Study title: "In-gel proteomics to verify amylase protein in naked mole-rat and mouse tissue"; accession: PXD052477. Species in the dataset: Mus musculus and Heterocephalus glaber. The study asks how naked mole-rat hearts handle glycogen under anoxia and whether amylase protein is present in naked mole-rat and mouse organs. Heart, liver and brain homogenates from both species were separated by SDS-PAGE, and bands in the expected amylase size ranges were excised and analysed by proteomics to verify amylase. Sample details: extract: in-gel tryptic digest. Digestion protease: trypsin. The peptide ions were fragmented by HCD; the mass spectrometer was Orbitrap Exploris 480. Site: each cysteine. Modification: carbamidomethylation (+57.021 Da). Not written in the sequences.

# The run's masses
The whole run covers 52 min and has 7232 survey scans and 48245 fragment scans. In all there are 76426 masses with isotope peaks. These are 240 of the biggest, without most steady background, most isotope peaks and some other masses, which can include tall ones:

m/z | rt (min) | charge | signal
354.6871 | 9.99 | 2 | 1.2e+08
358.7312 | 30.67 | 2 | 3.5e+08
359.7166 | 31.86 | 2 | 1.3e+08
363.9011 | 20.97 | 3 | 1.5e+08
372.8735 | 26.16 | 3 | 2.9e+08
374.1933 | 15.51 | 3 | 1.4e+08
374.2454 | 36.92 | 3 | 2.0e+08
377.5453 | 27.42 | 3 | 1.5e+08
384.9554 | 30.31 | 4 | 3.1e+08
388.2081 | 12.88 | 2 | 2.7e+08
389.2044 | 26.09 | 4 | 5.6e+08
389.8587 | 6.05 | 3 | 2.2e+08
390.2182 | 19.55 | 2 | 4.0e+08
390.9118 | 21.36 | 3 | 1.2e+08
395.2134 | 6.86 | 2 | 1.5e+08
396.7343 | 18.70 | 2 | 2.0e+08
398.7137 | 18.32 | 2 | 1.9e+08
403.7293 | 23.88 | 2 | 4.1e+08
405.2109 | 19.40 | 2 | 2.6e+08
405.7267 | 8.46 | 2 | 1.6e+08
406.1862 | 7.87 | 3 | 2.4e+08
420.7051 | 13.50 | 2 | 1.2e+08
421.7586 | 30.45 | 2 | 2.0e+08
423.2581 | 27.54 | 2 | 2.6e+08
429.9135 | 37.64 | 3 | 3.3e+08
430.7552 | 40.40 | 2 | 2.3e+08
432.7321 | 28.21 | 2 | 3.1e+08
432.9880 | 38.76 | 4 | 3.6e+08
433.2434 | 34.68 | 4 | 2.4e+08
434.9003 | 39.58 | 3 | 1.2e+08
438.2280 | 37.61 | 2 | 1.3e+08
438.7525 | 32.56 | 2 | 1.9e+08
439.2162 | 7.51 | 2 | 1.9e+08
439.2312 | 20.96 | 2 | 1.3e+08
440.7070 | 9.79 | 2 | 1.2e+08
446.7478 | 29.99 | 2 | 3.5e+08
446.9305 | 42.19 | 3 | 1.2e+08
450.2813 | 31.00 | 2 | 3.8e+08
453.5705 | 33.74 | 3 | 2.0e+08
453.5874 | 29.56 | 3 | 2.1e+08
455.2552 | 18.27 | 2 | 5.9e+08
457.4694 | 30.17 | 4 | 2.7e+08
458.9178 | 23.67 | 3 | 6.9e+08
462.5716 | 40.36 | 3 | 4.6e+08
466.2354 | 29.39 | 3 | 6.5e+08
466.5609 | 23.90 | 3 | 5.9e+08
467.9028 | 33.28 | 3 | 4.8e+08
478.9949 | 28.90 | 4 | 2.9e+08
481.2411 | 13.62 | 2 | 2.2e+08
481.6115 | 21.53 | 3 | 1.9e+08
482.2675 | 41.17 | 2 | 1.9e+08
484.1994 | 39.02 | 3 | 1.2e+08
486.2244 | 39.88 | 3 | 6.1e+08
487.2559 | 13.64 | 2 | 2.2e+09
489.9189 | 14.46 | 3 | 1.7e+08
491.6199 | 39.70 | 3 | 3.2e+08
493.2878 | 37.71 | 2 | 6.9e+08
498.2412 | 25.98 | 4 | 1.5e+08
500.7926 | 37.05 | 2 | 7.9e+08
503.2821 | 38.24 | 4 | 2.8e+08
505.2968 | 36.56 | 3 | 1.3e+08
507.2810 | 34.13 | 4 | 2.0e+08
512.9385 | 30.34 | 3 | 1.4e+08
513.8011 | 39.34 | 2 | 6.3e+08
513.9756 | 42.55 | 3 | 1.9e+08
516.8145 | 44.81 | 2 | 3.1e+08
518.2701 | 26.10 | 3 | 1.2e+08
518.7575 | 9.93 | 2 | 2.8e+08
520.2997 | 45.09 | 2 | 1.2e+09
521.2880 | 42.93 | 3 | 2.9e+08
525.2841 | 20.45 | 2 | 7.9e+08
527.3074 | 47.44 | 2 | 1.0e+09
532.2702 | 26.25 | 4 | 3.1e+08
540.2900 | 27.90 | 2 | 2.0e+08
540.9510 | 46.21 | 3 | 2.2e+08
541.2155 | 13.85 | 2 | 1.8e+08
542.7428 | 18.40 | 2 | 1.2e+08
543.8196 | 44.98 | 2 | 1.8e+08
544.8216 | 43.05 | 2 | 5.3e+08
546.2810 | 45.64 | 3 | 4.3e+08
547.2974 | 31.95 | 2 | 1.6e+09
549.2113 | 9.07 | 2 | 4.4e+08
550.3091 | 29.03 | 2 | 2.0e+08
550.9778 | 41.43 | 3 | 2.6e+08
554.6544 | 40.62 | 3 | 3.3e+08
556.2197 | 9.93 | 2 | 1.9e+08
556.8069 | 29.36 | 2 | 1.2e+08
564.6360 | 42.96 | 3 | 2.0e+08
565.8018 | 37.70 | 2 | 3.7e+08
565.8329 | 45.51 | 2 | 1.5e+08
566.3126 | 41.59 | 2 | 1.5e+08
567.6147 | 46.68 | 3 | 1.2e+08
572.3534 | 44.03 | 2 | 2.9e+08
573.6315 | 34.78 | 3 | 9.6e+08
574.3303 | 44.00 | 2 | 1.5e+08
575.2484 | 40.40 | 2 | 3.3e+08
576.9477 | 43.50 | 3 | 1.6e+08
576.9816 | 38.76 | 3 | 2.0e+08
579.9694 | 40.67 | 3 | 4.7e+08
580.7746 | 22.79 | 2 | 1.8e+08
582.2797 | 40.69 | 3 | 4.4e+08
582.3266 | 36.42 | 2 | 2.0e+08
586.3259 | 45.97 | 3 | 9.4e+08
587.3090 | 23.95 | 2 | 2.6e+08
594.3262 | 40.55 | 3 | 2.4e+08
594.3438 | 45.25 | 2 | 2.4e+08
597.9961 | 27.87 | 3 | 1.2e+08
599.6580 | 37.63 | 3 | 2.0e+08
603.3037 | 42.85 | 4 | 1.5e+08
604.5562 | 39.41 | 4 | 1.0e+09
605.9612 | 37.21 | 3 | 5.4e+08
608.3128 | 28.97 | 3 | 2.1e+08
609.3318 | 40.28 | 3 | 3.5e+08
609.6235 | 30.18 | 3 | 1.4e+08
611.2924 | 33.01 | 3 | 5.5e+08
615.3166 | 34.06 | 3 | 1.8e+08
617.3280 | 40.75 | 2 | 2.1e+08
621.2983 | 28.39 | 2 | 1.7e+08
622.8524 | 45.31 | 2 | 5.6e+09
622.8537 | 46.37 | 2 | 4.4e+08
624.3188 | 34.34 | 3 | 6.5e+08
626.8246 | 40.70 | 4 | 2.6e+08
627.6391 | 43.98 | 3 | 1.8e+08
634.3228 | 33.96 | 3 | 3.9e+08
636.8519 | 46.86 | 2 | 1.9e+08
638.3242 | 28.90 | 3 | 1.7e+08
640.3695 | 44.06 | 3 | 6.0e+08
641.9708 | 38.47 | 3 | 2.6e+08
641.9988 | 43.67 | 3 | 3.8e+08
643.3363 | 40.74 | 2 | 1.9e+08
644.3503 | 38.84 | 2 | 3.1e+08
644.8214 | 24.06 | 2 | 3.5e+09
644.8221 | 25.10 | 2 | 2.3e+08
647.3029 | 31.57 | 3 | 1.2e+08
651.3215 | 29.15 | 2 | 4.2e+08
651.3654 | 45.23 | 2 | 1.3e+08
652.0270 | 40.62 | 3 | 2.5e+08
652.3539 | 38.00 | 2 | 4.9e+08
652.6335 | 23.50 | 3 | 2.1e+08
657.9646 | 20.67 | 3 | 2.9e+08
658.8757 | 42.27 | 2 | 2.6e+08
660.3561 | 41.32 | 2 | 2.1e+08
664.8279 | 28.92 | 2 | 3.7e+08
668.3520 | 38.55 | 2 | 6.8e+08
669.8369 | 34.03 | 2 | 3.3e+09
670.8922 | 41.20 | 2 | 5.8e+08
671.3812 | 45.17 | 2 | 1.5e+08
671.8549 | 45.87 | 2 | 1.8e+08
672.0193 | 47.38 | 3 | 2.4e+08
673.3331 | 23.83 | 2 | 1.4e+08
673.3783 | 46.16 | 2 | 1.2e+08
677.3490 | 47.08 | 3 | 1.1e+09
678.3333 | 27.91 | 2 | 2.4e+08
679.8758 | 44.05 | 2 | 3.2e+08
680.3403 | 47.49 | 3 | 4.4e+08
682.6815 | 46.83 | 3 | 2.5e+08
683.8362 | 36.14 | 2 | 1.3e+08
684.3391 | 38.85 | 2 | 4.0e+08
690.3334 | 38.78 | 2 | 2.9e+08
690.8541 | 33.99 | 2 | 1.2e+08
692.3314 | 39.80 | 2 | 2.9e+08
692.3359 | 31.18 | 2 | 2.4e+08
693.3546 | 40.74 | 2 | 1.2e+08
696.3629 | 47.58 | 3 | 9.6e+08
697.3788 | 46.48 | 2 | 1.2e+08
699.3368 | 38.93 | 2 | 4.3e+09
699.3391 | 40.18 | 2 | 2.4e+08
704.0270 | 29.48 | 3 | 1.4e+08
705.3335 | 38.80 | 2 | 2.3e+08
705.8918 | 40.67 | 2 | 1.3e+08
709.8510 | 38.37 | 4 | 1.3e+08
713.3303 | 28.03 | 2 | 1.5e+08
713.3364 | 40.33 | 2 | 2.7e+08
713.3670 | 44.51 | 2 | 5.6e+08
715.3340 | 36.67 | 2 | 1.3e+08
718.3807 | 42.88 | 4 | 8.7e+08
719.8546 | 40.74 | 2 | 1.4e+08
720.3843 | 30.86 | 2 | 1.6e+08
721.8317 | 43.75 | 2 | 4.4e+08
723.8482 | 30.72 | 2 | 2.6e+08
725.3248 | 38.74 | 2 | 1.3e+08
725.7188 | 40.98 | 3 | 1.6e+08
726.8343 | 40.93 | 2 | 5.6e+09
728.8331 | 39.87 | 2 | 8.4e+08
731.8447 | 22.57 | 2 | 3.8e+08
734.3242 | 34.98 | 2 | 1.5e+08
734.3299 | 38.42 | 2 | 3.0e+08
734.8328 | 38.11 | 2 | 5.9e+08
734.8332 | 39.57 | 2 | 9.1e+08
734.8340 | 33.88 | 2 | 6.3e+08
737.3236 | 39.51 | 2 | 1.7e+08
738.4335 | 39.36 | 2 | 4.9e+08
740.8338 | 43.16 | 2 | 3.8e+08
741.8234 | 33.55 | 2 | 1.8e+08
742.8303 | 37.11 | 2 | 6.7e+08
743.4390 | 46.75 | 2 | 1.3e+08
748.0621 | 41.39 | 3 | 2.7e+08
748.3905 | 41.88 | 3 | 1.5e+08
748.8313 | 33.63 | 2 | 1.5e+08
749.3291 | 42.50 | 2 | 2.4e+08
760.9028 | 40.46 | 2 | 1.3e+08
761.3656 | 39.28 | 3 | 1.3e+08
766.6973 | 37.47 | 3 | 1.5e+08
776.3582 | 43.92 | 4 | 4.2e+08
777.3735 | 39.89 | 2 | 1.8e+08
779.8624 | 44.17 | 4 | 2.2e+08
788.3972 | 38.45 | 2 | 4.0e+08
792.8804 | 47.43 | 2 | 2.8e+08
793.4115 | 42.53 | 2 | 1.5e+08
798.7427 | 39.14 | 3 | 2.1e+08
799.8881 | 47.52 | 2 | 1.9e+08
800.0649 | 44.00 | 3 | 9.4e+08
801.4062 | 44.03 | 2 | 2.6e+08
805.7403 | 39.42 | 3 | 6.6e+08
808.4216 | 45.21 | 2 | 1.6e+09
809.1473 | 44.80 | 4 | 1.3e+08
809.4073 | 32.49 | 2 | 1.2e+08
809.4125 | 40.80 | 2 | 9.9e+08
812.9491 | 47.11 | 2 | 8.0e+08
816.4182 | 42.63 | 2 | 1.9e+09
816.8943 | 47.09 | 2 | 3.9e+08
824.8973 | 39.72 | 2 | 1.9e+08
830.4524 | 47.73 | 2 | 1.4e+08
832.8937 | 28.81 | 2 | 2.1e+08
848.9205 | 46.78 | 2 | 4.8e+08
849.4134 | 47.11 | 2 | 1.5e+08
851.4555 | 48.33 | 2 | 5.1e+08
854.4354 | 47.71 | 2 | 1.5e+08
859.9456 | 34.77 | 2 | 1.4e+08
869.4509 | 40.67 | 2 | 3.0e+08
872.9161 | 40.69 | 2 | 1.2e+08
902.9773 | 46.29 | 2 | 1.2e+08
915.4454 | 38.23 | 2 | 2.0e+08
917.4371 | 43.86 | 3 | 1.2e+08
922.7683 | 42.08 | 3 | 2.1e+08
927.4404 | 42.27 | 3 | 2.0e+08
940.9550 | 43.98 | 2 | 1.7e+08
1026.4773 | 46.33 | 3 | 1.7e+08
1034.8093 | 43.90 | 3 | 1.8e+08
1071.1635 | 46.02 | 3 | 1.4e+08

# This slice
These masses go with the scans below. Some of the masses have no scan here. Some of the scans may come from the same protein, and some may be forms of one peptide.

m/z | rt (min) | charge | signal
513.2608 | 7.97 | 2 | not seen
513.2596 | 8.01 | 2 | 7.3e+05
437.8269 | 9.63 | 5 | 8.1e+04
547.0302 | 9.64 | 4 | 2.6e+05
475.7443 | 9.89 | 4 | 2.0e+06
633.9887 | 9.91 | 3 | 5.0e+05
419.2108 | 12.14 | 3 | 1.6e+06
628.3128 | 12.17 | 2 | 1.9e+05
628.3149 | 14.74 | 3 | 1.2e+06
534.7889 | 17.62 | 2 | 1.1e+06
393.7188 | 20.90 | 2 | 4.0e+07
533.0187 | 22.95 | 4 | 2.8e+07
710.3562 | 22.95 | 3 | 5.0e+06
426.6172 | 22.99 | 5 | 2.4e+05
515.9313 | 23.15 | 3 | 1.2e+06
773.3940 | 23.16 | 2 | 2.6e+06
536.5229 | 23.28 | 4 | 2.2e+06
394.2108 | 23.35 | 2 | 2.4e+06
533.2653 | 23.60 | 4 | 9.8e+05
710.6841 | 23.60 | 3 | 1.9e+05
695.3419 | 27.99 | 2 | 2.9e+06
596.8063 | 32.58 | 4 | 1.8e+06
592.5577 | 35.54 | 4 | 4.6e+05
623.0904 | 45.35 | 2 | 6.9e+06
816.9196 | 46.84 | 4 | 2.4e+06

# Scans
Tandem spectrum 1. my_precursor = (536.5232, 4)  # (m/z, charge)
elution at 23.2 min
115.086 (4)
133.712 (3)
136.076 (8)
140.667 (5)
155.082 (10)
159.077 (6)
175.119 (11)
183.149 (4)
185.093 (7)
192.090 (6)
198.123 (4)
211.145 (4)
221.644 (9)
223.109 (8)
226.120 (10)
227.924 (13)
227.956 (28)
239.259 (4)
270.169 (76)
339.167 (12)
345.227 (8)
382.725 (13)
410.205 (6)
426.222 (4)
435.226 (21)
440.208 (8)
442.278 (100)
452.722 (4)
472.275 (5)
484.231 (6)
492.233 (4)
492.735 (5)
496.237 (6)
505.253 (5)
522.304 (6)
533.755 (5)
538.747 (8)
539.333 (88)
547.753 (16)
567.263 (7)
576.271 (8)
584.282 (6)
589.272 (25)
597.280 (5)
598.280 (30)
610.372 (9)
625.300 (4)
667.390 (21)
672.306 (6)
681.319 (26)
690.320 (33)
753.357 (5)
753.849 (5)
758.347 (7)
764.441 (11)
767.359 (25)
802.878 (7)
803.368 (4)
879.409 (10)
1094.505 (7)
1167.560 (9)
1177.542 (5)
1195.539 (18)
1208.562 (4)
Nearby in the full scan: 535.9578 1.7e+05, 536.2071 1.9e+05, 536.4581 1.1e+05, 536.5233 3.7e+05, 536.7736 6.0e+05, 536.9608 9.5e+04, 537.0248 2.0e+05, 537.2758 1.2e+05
Possible peptides: none found

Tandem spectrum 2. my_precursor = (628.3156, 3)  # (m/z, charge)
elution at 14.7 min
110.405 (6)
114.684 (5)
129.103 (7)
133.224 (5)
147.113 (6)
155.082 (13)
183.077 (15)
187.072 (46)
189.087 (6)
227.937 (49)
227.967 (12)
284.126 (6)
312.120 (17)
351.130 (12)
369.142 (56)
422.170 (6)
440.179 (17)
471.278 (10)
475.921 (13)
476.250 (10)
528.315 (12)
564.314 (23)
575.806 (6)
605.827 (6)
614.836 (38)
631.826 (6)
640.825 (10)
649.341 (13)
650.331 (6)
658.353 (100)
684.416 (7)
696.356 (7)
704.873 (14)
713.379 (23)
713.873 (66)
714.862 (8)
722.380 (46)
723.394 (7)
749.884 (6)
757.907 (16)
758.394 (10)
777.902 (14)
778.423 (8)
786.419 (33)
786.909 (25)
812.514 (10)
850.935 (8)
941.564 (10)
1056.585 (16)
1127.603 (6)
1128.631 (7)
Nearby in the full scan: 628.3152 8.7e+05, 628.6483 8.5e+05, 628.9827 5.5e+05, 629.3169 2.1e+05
Possible peptides: {"[Gln->pyro-Glu]-QAEGAQSTADEKRPVGQK": "99%"}
Fragment assignments:
658.353 y12^2
713.873 y13-NH3^2
369.142 b4
187.072 int EG
722.380 y13^2
614.836 y11^2
786.419 y15^2
564.314 y10^2
713.379 y13-H2O^2
312.120 b3
440.179 b5
757.907 y14^2
1056.585 y9
183.077 b2
777.902 y15-NH3^2
155.082 a2
649.341 y12-H2O^2
528.315 y5
351.130 b4-H2O
812.514 y7
471.278 y8^2
941.564 y8
850.935 y16^2
129.103 y1-H2O
684.416 y6
189.087 int ST
284.126 a3
147.113 y1
422.170 b5-H2O
605.827 y11-H2O^2

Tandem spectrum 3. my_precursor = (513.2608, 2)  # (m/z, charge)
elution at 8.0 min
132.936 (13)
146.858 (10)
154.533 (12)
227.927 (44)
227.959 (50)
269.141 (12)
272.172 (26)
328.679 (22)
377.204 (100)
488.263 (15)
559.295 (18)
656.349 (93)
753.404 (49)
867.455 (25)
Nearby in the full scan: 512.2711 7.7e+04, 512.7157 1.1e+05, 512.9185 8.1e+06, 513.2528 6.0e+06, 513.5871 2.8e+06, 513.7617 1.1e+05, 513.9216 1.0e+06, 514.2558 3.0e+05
Possible peptides: {"ASGGPPAGQQR": "99%"}
Fragment assignments:
377.204 y7^2
656.349 y6
753.404 y7
867.455 y9
328.679 y6^2
559.295 y5
488.263 y4

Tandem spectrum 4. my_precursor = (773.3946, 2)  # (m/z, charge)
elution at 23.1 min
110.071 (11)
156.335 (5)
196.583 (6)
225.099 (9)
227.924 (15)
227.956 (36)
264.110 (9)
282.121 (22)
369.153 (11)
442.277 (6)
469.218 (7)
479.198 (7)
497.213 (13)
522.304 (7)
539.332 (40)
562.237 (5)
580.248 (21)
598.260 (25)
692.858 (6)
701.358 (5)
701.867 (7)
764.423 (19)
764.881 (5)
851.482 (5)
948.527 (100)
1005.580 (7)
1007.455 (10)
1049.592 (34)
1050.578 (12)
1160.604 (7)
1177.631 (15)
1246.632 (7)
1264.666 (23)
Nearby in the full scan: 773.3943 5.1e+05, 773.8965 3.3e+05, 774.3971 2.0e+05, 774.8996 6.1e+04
Possible peptides: {"GSHSQTPSPGAPPLGR": "99%"}
Fragment assignments:
948.527 y10
539.332 y5
598.260 b6
1264.666 y13
282.121 b3
580.248 b6-H2O
1177.631 y12
497.213 b5
110.071 imm H
369.153 b4
1007.455 b11
225.099 int SH
264.110 b3-H2O
469.218 a5
1160.604 y12-NH3
479.198 b5-H2O
522.304 y5-NH3
692.858 y14-NH3^2
442.277 y4
851.482 y9
764.881 parent-NH3^2

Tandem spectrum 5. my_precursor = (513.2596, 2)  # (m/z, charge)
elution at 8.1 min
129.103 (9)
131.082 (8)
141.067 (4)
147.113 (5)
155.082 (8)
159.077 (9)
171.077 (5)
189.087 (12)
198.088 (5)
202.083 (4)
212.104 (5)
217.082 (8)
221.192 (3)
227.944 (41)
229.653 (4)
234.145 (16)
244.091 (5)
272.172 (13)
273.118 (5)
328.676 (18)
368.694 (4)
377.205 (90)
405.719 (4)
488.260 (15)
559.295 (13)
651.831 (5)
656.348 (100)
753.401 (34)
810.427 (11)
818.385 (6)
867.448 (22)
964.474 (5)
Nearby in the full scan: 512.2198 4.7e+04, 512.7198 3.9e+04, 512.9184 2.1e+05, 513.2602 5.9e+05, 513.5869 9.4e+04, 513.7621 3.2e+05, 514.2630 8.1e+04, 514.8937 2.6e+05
The same precursor as scan 3 and at about the same time. The peaks in common include that scan's y4, y5, y6, y6^2, y7, y7^2 and y9.
Possible peptides: {"ASGGPPAGQQR": "99%"}
Fragment assignments:
656.348 y6
377.205 y7^2
753.401 y7
867.448 y9
328.676 y6^2
488.260 y4
559.295 y5
810.427 y8
159.077 b2
131.082 a2
155.082 int GP
212.104 int GGP
198.088 b3-H2O
273.118 b4
368.694 y7-NH3^2
202.083 int SGG
141.067 b2-H2O
405.719 y8^2

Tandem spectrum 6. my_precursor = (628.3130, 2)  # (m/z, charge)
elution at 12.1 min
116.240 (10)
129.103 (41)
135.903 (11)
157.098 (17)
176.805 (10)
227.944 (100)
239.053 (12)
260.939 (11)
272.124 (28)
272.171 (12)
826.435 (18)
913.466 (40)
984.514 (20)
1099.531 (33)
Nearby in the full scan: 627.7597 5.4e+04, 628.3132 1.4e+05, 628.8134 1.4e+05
Possible peptides: {"GVDASGETTYKK": "90%"}
Fragment assignments:
129.103 a2
913.466 y8
1099.531 y10
272.124 b3
826.435 y7
157.098 b2

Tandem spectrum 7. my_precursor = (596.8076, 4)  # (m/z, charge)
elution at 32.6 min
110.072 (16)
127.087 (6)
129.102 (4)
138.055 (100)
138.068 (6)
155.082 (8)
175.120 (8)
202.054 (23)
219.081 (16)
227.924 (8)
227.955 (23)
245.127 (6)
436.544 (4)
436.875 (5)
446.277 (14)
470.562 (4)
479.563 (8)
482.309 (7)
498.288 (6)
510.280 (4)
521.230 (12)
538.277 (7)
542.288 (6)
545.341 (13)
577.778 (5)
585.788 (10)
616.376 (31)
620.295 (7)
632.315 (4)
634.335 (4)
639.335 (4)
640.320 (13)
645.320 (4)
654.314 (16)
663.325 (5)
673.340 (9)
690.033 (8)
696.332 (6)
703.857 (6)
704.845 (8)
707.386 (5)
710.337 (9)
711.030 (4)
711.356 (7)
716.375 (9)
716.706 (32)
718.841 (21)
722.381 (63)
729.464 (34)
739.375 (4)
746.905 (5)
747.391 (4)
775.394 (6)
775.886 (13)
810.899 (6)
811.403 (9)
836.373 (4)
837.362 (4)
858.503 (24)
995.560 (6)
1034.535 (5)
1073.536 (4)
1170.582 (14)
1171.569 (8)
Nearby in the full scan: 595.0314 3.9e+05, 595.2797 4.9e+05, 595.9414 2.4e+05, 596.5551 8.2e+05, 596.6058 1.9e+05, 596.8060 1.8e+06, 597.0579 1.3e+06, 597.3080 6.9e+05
Possible peptides: {"AM[Oxidation]PGAQRYPQTGNHELAVALSR via the M+1 peak": "98%"}
Fragment assignments:
722.381 y20^3
729.464 y7
616.376 y6
858.503 y8
110.072 imm H
219.081 b2
446.277 y4
545.341 y5
673.340 int PGAQRY
710.337 b7-H2O
690.033 y19^3
175.120 y1
155.082 b2-CH4SO
995.560 y9
498.288 y9^2
245.127 y2-NH3
1034.535 y19^2
746.905 y14^2
634.335 y12^2
510.280 int PGAQR

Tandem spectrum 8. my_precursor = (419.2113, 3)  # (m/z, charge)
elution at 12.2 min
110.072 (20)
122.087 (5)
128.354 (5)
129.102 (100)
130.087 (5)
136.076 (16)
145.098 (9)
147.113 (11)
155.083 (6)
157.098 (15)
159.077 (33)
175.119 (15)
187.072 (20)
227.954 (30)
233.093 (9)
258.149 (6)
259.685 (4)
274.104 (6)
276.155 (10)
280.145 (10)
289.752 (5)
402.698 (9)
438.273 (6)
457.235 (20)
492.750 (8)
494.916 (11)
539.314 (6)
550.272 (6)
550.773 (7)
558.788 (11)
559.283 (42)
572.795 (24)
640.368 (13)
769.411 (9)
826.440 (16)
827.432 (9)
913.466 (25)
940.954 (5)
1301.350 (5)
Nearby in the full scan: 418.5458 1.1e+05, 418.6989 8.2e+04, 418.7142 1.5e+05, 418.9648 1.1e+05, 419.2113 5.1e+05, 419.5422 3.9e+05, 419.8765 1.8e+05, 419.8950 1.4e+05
Same neutral mass as scan 6, in a different charge state and at about the same time. Shared peaks include that scan's b2, y7 and y8.
Possible peptides: {"GVDASGETTYKK": "99%"}
Fragment assignments:
129.102 a2
159.077 int AS
913.466 y8
187.072 int DA
457.235 y8^2
136.076 imm Y
826.440 y7
157.098 b2
640.368 y5
147.113 y1
769.411 y6
492.750 y9^2
550.773 y10^2+i
274.104 int DAS
550.272 y10^2
539.314 y4
438.273 y3
130.087 y1-NH3

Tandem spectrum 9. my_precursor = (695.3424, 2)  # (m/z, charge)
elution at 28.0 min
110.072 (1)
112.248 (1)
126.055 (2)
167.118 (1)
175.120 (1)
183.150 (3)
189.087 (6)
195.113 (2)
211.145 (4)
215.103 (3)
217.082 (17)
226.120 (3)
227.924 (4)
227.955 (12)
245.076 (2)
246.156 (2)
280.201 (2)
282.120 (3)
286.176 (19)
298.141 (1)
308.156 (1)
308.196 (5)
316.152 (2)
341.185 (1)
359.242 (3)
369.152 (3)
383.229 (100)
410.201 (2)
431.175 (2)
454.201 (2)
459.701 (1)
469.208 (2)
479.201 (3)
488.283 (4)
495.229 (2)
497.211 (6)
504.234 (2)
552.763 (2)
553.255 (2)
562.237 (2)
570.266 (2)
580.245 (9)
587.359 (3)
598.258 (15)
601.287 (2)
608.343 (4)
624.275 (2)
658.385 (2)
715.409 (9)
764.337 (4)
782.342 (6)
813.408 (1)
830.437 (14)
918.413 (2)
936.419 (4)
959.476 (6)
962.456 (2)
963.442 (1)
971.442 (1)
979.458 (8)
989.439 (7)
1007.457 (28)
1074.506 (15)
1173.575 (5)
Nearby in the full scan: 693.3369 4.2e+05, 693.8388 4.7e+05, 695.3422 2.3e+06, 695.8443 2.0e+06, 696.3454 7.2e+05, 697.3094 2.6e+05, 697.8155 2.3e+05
Against scan 4, this peptide measures about 156.10 Da lighter. The peaks in common include that scan's b3, b4, b5, b6 and b11. Moved by the same mass: scan 4's y4 to 286.176 (y3 here), y5 to 383.229 (y4 here).
Possible peptides: {"GSHSQTPSPGAPPLG": "99%"}
Fragment assignments:
383.229 y4
1007.457 b11
286.176 y3
598.258 b6
580.245 b6-H2O
979.458 a11
989.439 b11-H2O
782.342 b8
497.211 b5
308.196 int PPL
764.337 b8-H2O
211.145 int PL
936.419 b10
608.343 y7
479.201 b5-H2O
226.120 int PGA
183.150 int PL-CO
282.120 b3
369.152 b4
601.287 b13^2
195.113 int PP
570.266 a6
552.763 b12^2
410.201 int PSPGA
495.229 b11-H2O^2
504.234 b11^2
918.413 b10-H2O
110.072 imm H
167.118 int PP-CO

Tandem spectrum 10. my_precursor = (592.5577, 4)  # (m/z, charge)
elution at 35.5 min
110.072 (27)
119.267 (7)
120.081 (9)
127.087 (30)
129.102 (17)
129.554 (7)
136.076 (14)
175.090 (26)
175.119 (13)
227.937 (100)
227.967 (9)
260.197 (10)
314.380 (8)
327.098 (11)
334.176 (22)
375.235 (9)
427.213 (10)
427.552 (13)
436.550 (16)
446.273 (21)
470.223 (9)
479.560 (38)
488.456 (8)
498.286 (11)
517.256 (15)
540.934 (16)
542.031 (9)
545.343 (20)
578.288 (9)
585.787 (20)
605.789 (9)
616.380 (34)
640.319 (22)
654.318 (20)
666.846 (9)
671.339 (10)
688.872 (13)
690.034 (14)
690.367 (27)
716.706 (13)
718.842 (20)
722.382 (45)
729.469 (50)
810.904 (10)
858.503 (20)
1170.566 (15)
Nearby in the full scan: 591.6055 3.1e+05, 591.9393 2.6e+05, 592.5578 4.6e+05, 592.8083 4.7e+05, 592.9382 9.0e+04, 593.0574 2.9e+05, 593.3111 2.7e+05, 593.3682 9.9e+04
Possible peptides: {"AMPGAQRYPQTGNHELAVALSR": "90%"}
Fragment assignments:
729.469 y7
722.382 y20^3
616.380 y6
690.367 y19^3+i
110.072 imm H
175.090 a2
446.273 y4
858.503 y8
545.343 y5
136.076 imm Y
690.034 y19^3
175.119 y1
498.286 y9^2
375.235 y3

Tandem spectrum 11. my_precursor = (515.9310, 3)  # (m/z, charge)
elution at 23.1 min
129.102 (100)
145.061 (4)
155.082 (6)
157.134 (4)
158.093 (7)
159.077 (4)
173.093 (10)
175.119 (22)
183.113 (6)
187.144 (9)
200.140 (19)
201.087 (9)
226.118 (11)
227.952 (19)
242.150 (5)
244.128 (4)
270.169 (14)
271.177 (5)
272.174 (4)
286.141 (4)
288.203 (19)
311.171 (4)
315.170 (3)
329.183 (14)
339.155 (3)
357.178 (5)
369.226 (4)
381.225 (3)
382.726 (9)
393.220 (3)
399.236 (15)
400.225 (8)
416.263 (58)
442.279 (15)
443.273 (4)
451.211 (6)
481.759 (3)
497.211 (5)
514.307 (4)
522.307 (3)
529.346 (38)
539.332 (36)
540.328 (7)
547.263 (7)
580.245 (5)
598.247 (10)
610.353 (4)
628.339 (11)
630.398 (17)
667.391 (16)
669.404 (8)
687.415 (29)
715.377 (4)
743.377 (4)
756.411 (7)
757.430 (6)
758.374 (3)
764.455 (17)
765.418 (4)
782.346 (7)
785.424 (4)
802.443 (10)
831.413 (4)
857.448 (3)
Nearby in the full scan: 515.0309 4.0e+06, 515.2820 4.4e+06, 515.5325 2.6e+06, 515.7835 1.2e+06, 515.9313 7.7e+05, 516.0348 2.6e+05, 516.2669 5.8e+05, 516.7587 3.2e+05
The same neutral mass as scan 4, in a different charge state and at about the same time. Recurring here: scan 4's b5, y4 and y5.
Possible peptides: {"GSHSQTPSPGAPPLGR": "99%"}
Fragment assignments:
539.332 y5
175.119 y1
667.391 y7
442.279 y4
270.169 y5^2
226.118 int PGA
382.726 y8^2
158.093 y1-NH3
782.346 b8
497.211 b5
580.245 b6-H2O
286.141 int TPS
145.061 b2
522.307 y5-NH3
339.155 b7-H2O^2

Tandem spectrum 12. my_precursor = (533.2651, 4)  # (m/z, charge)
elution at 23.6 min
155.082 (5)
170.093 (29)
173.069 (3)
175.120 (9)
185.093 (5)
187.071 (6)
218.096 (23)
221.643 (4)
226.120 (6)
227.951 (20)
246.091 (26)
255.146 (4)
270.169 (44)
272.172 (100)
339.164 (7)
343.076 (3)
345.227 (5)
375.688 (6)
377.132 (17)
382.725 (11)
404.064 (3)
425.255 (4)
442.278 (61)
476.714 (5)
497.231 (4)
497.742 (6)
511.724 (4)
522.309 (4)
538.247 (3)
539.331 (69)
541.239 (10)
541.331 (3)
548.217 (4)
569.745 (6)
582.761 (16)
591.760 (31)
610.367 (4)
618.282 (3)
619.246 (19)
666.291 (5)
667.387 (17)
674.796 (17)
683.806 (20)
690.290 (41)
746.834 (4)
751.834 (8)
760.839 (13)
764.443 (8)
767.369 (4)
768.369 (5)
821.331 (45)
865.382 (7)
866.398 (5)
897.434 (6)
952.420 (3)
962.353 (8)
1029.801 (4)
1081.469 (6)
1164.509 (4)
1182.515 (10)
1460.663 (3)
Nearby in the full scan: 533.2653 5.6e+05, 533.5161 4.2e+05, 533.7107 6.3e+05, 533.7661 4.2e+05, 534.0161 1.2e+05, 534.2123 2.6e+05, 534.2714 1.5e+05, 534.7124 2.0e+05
Relative to scan 4, this peptide measures about 584.26 Da heavier. Shared peaks include that scan's y4 and y5. Shifted by that mass: that scan's b5 to 1081.469 (b11 here), b6 to 1182.515 (b12 here).
Possible peptides: {"DASPGRGSHSQ[Deamidated]TPSPGAPPLGR": "98%"}
Fragment assignments:
539.331 y5
442.278 y4
270.169 y5^2
591.760 b12^2
683.806 b14^2
674.796 b14-H2O^2
667.387 y7
582.761 b12-H2O^2
760.839 b16^2
382.725 y8^2
541.239 b11^2
1182.515 b12
175.120 y1
764.443 y8
751.834 b16-H2O^2
339.164 int PSPG
865.382 b9
1081.469 b11
226.120 int PGA
187.071 b2
155.082 int PG
185.093 int SP
476.714 b10^2
345.227 y3
522.309 y5-NH3
425.255 y4-NH3
1164.509 b12-H2O
221.643 y4^2
610.367 y6
952.420 b10

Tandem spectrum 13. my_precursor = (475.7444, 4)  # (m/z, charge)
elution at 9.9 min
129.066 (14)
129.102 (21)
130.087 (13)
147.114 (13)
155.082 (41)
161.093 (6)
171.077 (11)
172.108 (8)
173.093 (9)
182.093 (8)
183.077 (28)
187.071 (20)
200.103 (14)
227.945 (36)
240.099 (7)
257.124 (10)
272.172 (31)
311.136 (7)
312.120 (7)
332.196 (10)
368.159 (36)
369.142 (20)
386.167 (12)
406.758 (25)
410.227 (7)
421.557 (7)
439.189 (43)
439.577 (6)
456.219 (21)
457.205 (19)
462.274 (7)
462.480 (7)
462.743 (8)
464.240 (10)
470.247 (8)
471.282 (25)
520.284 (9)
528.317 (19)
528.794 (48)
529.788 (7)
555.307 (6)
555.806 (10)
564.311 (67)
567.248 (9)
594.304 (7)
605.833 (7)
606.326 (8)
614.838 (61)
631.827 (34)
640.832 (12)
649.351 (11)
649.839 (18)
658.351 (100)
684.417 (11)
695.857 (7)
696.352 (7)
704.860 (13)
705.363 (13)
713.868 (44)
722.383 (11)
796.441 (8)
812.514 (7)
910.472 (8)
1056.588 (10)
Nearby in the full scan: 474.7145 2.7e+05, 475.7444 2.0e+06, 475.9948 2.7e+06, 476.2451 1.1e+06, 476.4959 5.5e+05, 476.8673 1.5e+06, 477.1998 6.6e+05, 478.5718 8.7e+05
Compared with scan 2, the neutral mass is about 17.02 Da heavier. Shared peaks include scan 2's y6, y7, y8^2, y9, y10^2, y11^2, y12^2 and y13^2. Moved by the same mass: that scan's b2 to 200.103, b4 to 386.167, b5 to 457.205.
Possible peptides: {"QAEGAQSTADEKRPVGQK": "99%"}
Fragment assignments:
658.351 y12^2
564.311 y10^2
614.838 y11^2
528.794 y9^2
713.868 y13-NH3^2
439.189 b5-H2O
155.082 int TA-H2O
368.159 b4-H2O
183.077 b2-NH3
471.282 y8^2
406.758 y7^2
129.102 y1-H2O
187.071 int EG
369.142 b4-NH3
528.317 y5
457.205 b5
649.839 y12-NH3^2
200.103 b2
129.066 int GA
147.114 y1
130.087 y1-NH3
386.167 b4
684.417 y6
722.383 y13^2
649.351 y12-H2O^2
257.124 int GAQ
332.196 y3
555.806 y10-NH3^2
1056.588 y9
520.284 y9-NH3^2
567.248 b6-H2O
173.093 int TA
182.093 b2-H2O
606.326 y11-NH3^2
172.108 a2
311.136 b3-H2O
410.227 y11^3
605.833 y11-H2O^2
312.120 b3-NH3
812.514 y7
462.274 y8-H2O^2
555.307 y10-H2O^2

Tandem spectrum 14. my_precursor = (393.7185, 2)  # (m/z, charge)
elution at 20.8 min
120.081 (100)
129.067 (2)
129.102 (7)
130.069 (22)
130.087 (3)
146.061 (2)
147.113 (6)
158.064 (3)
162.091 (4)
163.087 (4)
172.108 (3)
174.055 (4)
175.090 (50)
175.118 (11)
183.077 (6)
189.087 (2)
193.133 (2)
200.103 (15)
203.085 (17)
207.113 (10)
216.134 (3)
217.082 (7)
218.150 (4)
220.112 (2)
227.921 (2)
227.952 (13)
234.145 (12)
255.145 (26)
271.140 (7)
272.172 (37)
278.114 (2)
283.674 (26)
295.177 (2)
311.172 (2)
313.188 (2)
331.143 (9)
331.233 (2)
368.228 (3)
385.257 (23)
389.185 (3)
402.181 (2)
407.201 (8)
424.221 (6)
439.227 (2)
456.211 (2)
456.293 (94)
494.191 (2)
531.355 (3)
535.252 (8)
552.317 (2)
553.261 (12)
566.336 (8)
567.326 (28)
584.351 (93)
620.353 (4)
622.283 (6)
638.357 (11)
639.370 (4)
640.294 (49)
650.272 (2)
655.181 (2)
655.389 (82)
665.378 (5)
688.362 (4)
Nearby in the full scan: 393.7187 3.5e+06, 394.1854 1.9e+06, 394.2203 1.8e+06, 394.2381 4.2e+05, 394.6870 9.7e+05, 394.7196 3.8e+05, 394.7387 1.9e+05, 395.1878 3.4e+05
Possible peptides: {"MAQALPR": "99%"}
Fragment assignments:
456.293 y4
584.351 y5
655.389 y6
175.090 a2
272.172 y2
567.326 y5-NH3
255.145 y2-NH3
385.257 y3
203.085 b2
200.103 int AQ
175.118 y1
638.357 y6-NH3
331.143 b3
271.140 int AQA
368.228 y3-NH3
172.108 int AQ-CO
313.188 int QAL
402.181 b4

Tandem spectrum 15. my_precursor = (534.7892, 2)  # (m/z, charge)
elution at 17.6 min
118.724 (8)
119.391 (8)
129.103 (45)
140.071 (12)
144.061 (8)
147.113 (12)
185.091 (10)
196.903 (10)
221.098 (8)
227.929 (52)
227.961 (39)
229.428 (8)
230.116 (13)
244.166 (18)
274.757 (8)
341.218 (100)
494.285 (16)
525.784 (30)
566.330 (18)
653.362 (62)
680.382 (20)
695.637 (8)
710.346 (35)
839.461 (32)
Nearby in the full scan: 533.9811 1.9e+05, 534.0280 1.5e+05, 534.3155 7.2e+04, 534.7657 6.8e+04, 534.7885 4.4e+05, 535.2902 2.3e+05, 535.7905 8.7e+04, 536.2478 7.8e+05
Possible peptides: {"QTSVSGPAPPK": "99%"}
Fragment assignments:
341.218 y3
653.362 y7
129.103 y1-H2O
710.346 b8-H2O
839.461 y9
525.784 parent-H2O^2
244.166 y2
566.330 y6
230.116 b2
147.113 y1

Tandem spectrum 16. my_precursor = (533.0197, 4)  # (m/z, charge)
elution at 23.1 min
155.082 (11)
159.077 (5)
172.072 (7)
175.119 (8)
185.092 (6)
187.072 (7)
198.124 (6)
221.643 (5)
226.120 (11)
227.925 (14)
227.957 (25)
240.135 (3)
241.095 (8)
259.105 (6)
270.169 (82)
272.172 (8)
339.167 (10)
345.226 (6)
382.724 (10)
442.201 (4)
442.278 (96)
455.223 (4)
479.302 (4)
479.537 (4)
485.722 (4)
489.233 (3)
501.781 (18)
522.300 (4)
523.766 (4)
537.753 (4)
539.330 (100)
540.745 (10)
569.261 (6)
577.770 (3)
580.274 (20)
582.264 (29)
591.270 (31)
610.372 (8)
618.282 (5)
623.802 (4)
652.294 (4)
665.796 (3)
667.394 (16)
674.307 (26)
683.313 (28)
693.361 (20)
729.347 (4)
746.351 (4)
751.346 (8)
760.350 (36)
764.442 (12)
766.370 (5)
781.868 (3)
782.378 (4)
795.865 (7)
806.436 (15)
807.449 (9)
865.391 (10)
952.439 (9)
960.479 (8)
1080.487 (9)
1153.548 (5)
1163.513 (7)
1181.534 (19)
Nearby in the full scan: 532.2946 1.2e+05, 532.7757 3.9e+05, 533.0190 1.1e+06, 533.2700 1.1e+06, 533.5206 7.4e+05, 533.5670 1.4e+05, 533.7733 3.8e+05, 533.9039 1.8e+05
Compared with scan 12, the neutral mass is about 0.98 Da lighter. The peaks in common include that scan's y4, y4^2, y5, y5^2, y6, y7, y8 and y8^2. Moved by the same mass, divided by the ion's charge: that scan's b11 to 1080.487, b11^2 to 540.745, b12 to 1181.534, b12^2 to 591.270, b14^2 to 683.313.
Possible peptides: {"DASPGRGSHSQTPSPGAPPLGR": "99%"}
Fragment assignments:
539.330 y5
442.278 y4
270.169 y5^2
760.350 b16^2
591.270 b12^2
582.264 b12-H2O^2
683.313 b14^2
674.307 b14-H2O^2
1181.534 b12
667.394 y7
764.442 y8
226.120 int PGA
155.082 int PG
339.167 int PSPG
382.724 y8^2
540.745 b11^2
865.391 b9
1080.487 b11
751.346 b16-H2O^2
175.119 y1
610.372 y6
1163.513 b12-H2O
187.072 b2
795.865 b17^2
185.092 int SP
345.226 y3
221.643 y4^2
159.077 a2
522.300 y5-NH3

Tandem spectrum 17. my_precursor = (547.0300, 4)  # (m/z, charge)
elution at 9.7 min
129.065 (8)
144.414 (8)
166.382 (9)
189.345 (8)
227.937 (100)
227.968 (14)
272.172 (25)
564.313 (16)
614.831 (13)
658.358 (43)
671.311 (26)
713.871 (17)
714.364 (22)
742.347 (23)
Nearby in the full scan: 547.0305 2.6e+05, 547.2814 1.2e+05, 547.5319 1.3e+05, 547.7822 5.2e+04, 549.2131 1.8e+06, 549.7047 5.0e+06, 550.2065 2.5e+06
Compared with scan 13, the neutral mass is about 285.14 Da heavier. The peaks in common include scan 13's y10^2, y11^2 and y12^2. Shifted by that mass: that scan's b4 to 671.311 (b6 here), b5 to 742.347 (b7 here).
Possible peptides: {"ERQAEGAQSTADEKRPVGQK": "90%"}
Fragment assignments:
658.358 y12^2
671.311 b6
742.347 b7
713.871 y13-NH3^2
564.313 y10^2
614.831 y11^2
129.065 int GA

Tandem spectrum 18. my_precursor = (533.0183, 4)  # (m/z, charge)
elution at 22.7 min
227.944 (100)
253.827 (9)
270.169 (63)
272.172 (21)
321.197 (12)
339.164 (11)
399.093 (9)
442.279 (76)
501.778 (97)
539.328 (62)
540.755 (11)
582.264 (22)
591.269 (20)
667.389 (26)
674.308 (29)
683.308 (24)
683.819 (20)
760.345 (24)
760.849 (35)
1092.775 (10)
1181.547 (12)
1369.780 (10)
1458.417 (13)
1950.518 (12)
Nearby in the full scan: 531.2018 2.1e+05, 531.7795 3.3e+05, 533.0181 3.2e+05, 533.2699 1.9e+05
The same precursor as scan 16 and at about the same time. Shared peaks include scan 16's b12, b12^2, b14^2, b16^2, y4, y5, y5^2 and y7.
Possible peptides: {"DASPGRGSHSQTPSPGAPPLGR": "90%"}
Fragment assignments:
442.279 y4
270.169 y5^2
539.328 y5
760.849 b16^2+i
674.308 b14-H2O^2
667.389 y7
760.345 b16^2
683.308 b14^2
582.264 b12-H2O^2
591.269 b12^2
1181.547 b12
540.755 b11^2
339.164 int PSPG

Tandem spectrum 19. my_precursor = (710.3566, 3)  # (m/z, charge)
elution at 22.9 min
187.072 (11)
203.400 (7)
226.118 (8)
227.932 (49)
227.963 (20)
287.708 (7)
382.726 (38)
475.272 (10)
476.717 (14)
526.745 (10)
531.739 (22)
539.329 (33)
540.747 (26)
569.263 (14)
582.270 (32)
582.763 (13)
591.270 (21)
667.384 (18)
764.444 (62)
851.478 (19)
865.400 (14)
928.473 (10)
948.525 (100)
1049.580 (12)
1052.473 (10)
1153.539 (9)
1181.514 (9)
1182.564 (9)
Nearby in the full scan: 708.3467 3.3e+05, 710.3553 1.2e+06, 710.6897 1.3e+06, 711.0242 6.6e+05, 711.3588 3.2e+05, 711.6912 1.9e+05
The same neutral mass as scan 16, at another charge and at about the same time. The peaks in common include that scan's b9, b11^2, b12, b12^2, y5, y7, y8 and y8^2.
Possible peptides: {"DASPGRGSHSQTPSPGAPPLGR": "90%"}
Fragment assignments:
948.525 y10
764.444 y8
382.726 y8^2
539.329 y5
582.270 b12-H2O^2
540.747 b11^2
531.739 b11-H2O^2
591.270 b12^2
851.478 y9
667.384 y7
865.400 b9
476.717 b10^2
582.763 b12-NH3^2
1049.580 y11
187.072 b2
928.473 y19^2
1181.514 b12
1153.539 a12
226.118 int PGA

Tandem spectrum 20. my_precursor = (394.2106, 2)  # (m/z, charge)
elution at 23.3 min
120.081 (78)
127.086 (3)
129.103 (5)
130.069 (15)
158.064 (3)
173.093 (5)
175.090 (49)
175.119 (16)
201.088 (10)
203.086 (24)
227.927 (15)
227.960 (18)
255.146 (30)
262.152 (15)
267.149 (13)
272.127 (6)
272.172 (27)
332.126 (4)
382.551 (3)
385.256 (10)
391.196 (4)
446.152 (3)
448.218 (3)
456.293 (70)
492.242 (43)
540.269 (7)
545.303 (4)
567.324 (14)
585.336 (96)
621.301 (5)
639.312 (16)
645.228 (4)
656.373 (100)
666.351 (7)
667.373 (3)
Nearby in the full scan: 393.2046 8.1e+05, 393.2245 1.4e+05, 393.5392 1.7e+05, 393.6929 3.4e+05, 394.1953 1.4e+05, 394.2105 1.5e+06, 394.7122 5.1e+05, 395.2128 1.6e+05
Relative to scan 14, this peptide measures about 0.98 Da heavier. The peaks in common include that scan's b2, y1, y2, y3 and y4. Shifted by that mass: scan 14's b3 to 332.126, y5 to 585.336, y6 to 656.373.
Possible peptides: {"MAQ[Deamidated]ALPR": "99%"}
Fragment assignments:
656.373 y6
585.336 y5
456.293 y4
175.090 a2
255.146 y2-NH3
272.172 y2
203.086 b2
175.119 y1
201.088 int AQ[Deamidated]
385.256 y3
173.093 int AQ[Deamidated]-CO
332.126 b3

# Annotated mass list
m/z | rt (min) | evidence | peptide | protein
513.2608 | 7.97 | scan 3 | ASGGPPAGQQR | SYN1
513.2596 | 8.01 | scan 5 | ASGGPPAGQQR | SYN1
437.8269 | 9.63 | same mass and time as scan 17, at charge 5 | ERQAEGAQSTADEKRPVGQK | Pip5k1c
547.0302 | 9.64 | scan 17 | ERQAEGAQSTADEKRPVGQK | Pip5k1c
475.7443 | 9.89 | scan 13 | QAEGAQSTADEKRPVGQK | Pip5k1c
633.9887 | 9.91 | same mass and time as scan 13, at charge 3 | QAEGAQSTADEKRPVGQK | Pip5k1c
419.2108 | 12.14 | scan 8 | GVDASGETTYKK | Pip5k1c
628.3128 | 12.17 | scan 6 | GVDASGETTYKK | Pip5k1c
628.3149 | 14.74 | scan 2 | [Gln->pyro-Glu]-QAEGAQSTADEKRPVGQK | Pip5k1c
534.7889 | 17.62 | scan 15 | QTSVSGPAPPK | SYN1
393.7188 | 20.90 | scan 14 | MAQALPR | SYN1
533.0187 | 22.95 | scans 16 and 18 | DASPGRGSHSQTPSPGAPPLGR | SYN1
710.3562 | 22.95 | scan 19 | DASPGRGSHSQTPSPGAPPLGR | SYN1
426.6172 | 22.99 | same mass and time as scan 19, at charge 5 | DASPGRGSHSQTPSPGAPPLGR | SYN1
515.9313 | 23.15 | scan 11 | GSHSQTPSPGAPPLGR | SYN1
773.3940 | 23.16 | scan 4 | GSHSQTPSPGAPPLGR | SYN1
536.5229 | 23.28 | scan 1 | unassigned | -
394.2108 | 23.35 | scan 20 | MAQ[Deamidated]ALPR | SYN1
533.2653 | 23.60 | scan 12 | DASPGRGSHSQ[Deamidated]TPSPGAPPLGR | SYN1
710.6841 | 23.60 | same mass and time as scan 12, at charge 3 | DASPGRGSHSQ[Deamidated]TPSPGAPPLGR | SYN1
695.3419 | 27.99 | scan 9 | GSHSQTPSPGAPPLG | SYN1
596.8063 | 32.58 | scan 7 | AM[Oxidation]PGAQRYPQTGNHELAVALSR via the M+1 peak | Dolichyl-diphosphooligosaccharide--protein glycosyltransferase 48 kDa subunit (G5C4W8)
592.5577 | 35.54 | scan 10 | AMPGAQRYPQTGNHELAVALSR | Dolichyl-diphosphooligosaccharide--protein glycosyltransferase 48 kDa subunit (G5C4W8)
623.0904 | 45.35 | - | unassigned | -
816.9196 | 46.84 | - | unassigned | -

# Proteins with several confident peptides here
- Scans 2, 6, 8, 13 and 17: 3 peptides of 1-phosphatidylinositol-4-phosphate 5-kinase (Pip5k1c, A0AAX6Q337, Heterocephalus glaber). These scans cover residues 64-75 and 334-353 of its 690 residues.
- Scans 3, 4, 5, 9, 11, 12, 14, 15, 16, 18, 19 and 20: 6 peptides of Synapsin-1 (SYN1, A0A0P6JH23, Heterocephalus glaber). These scans cover residues 414-420, 425-446 and 566-587 of its 706 residues.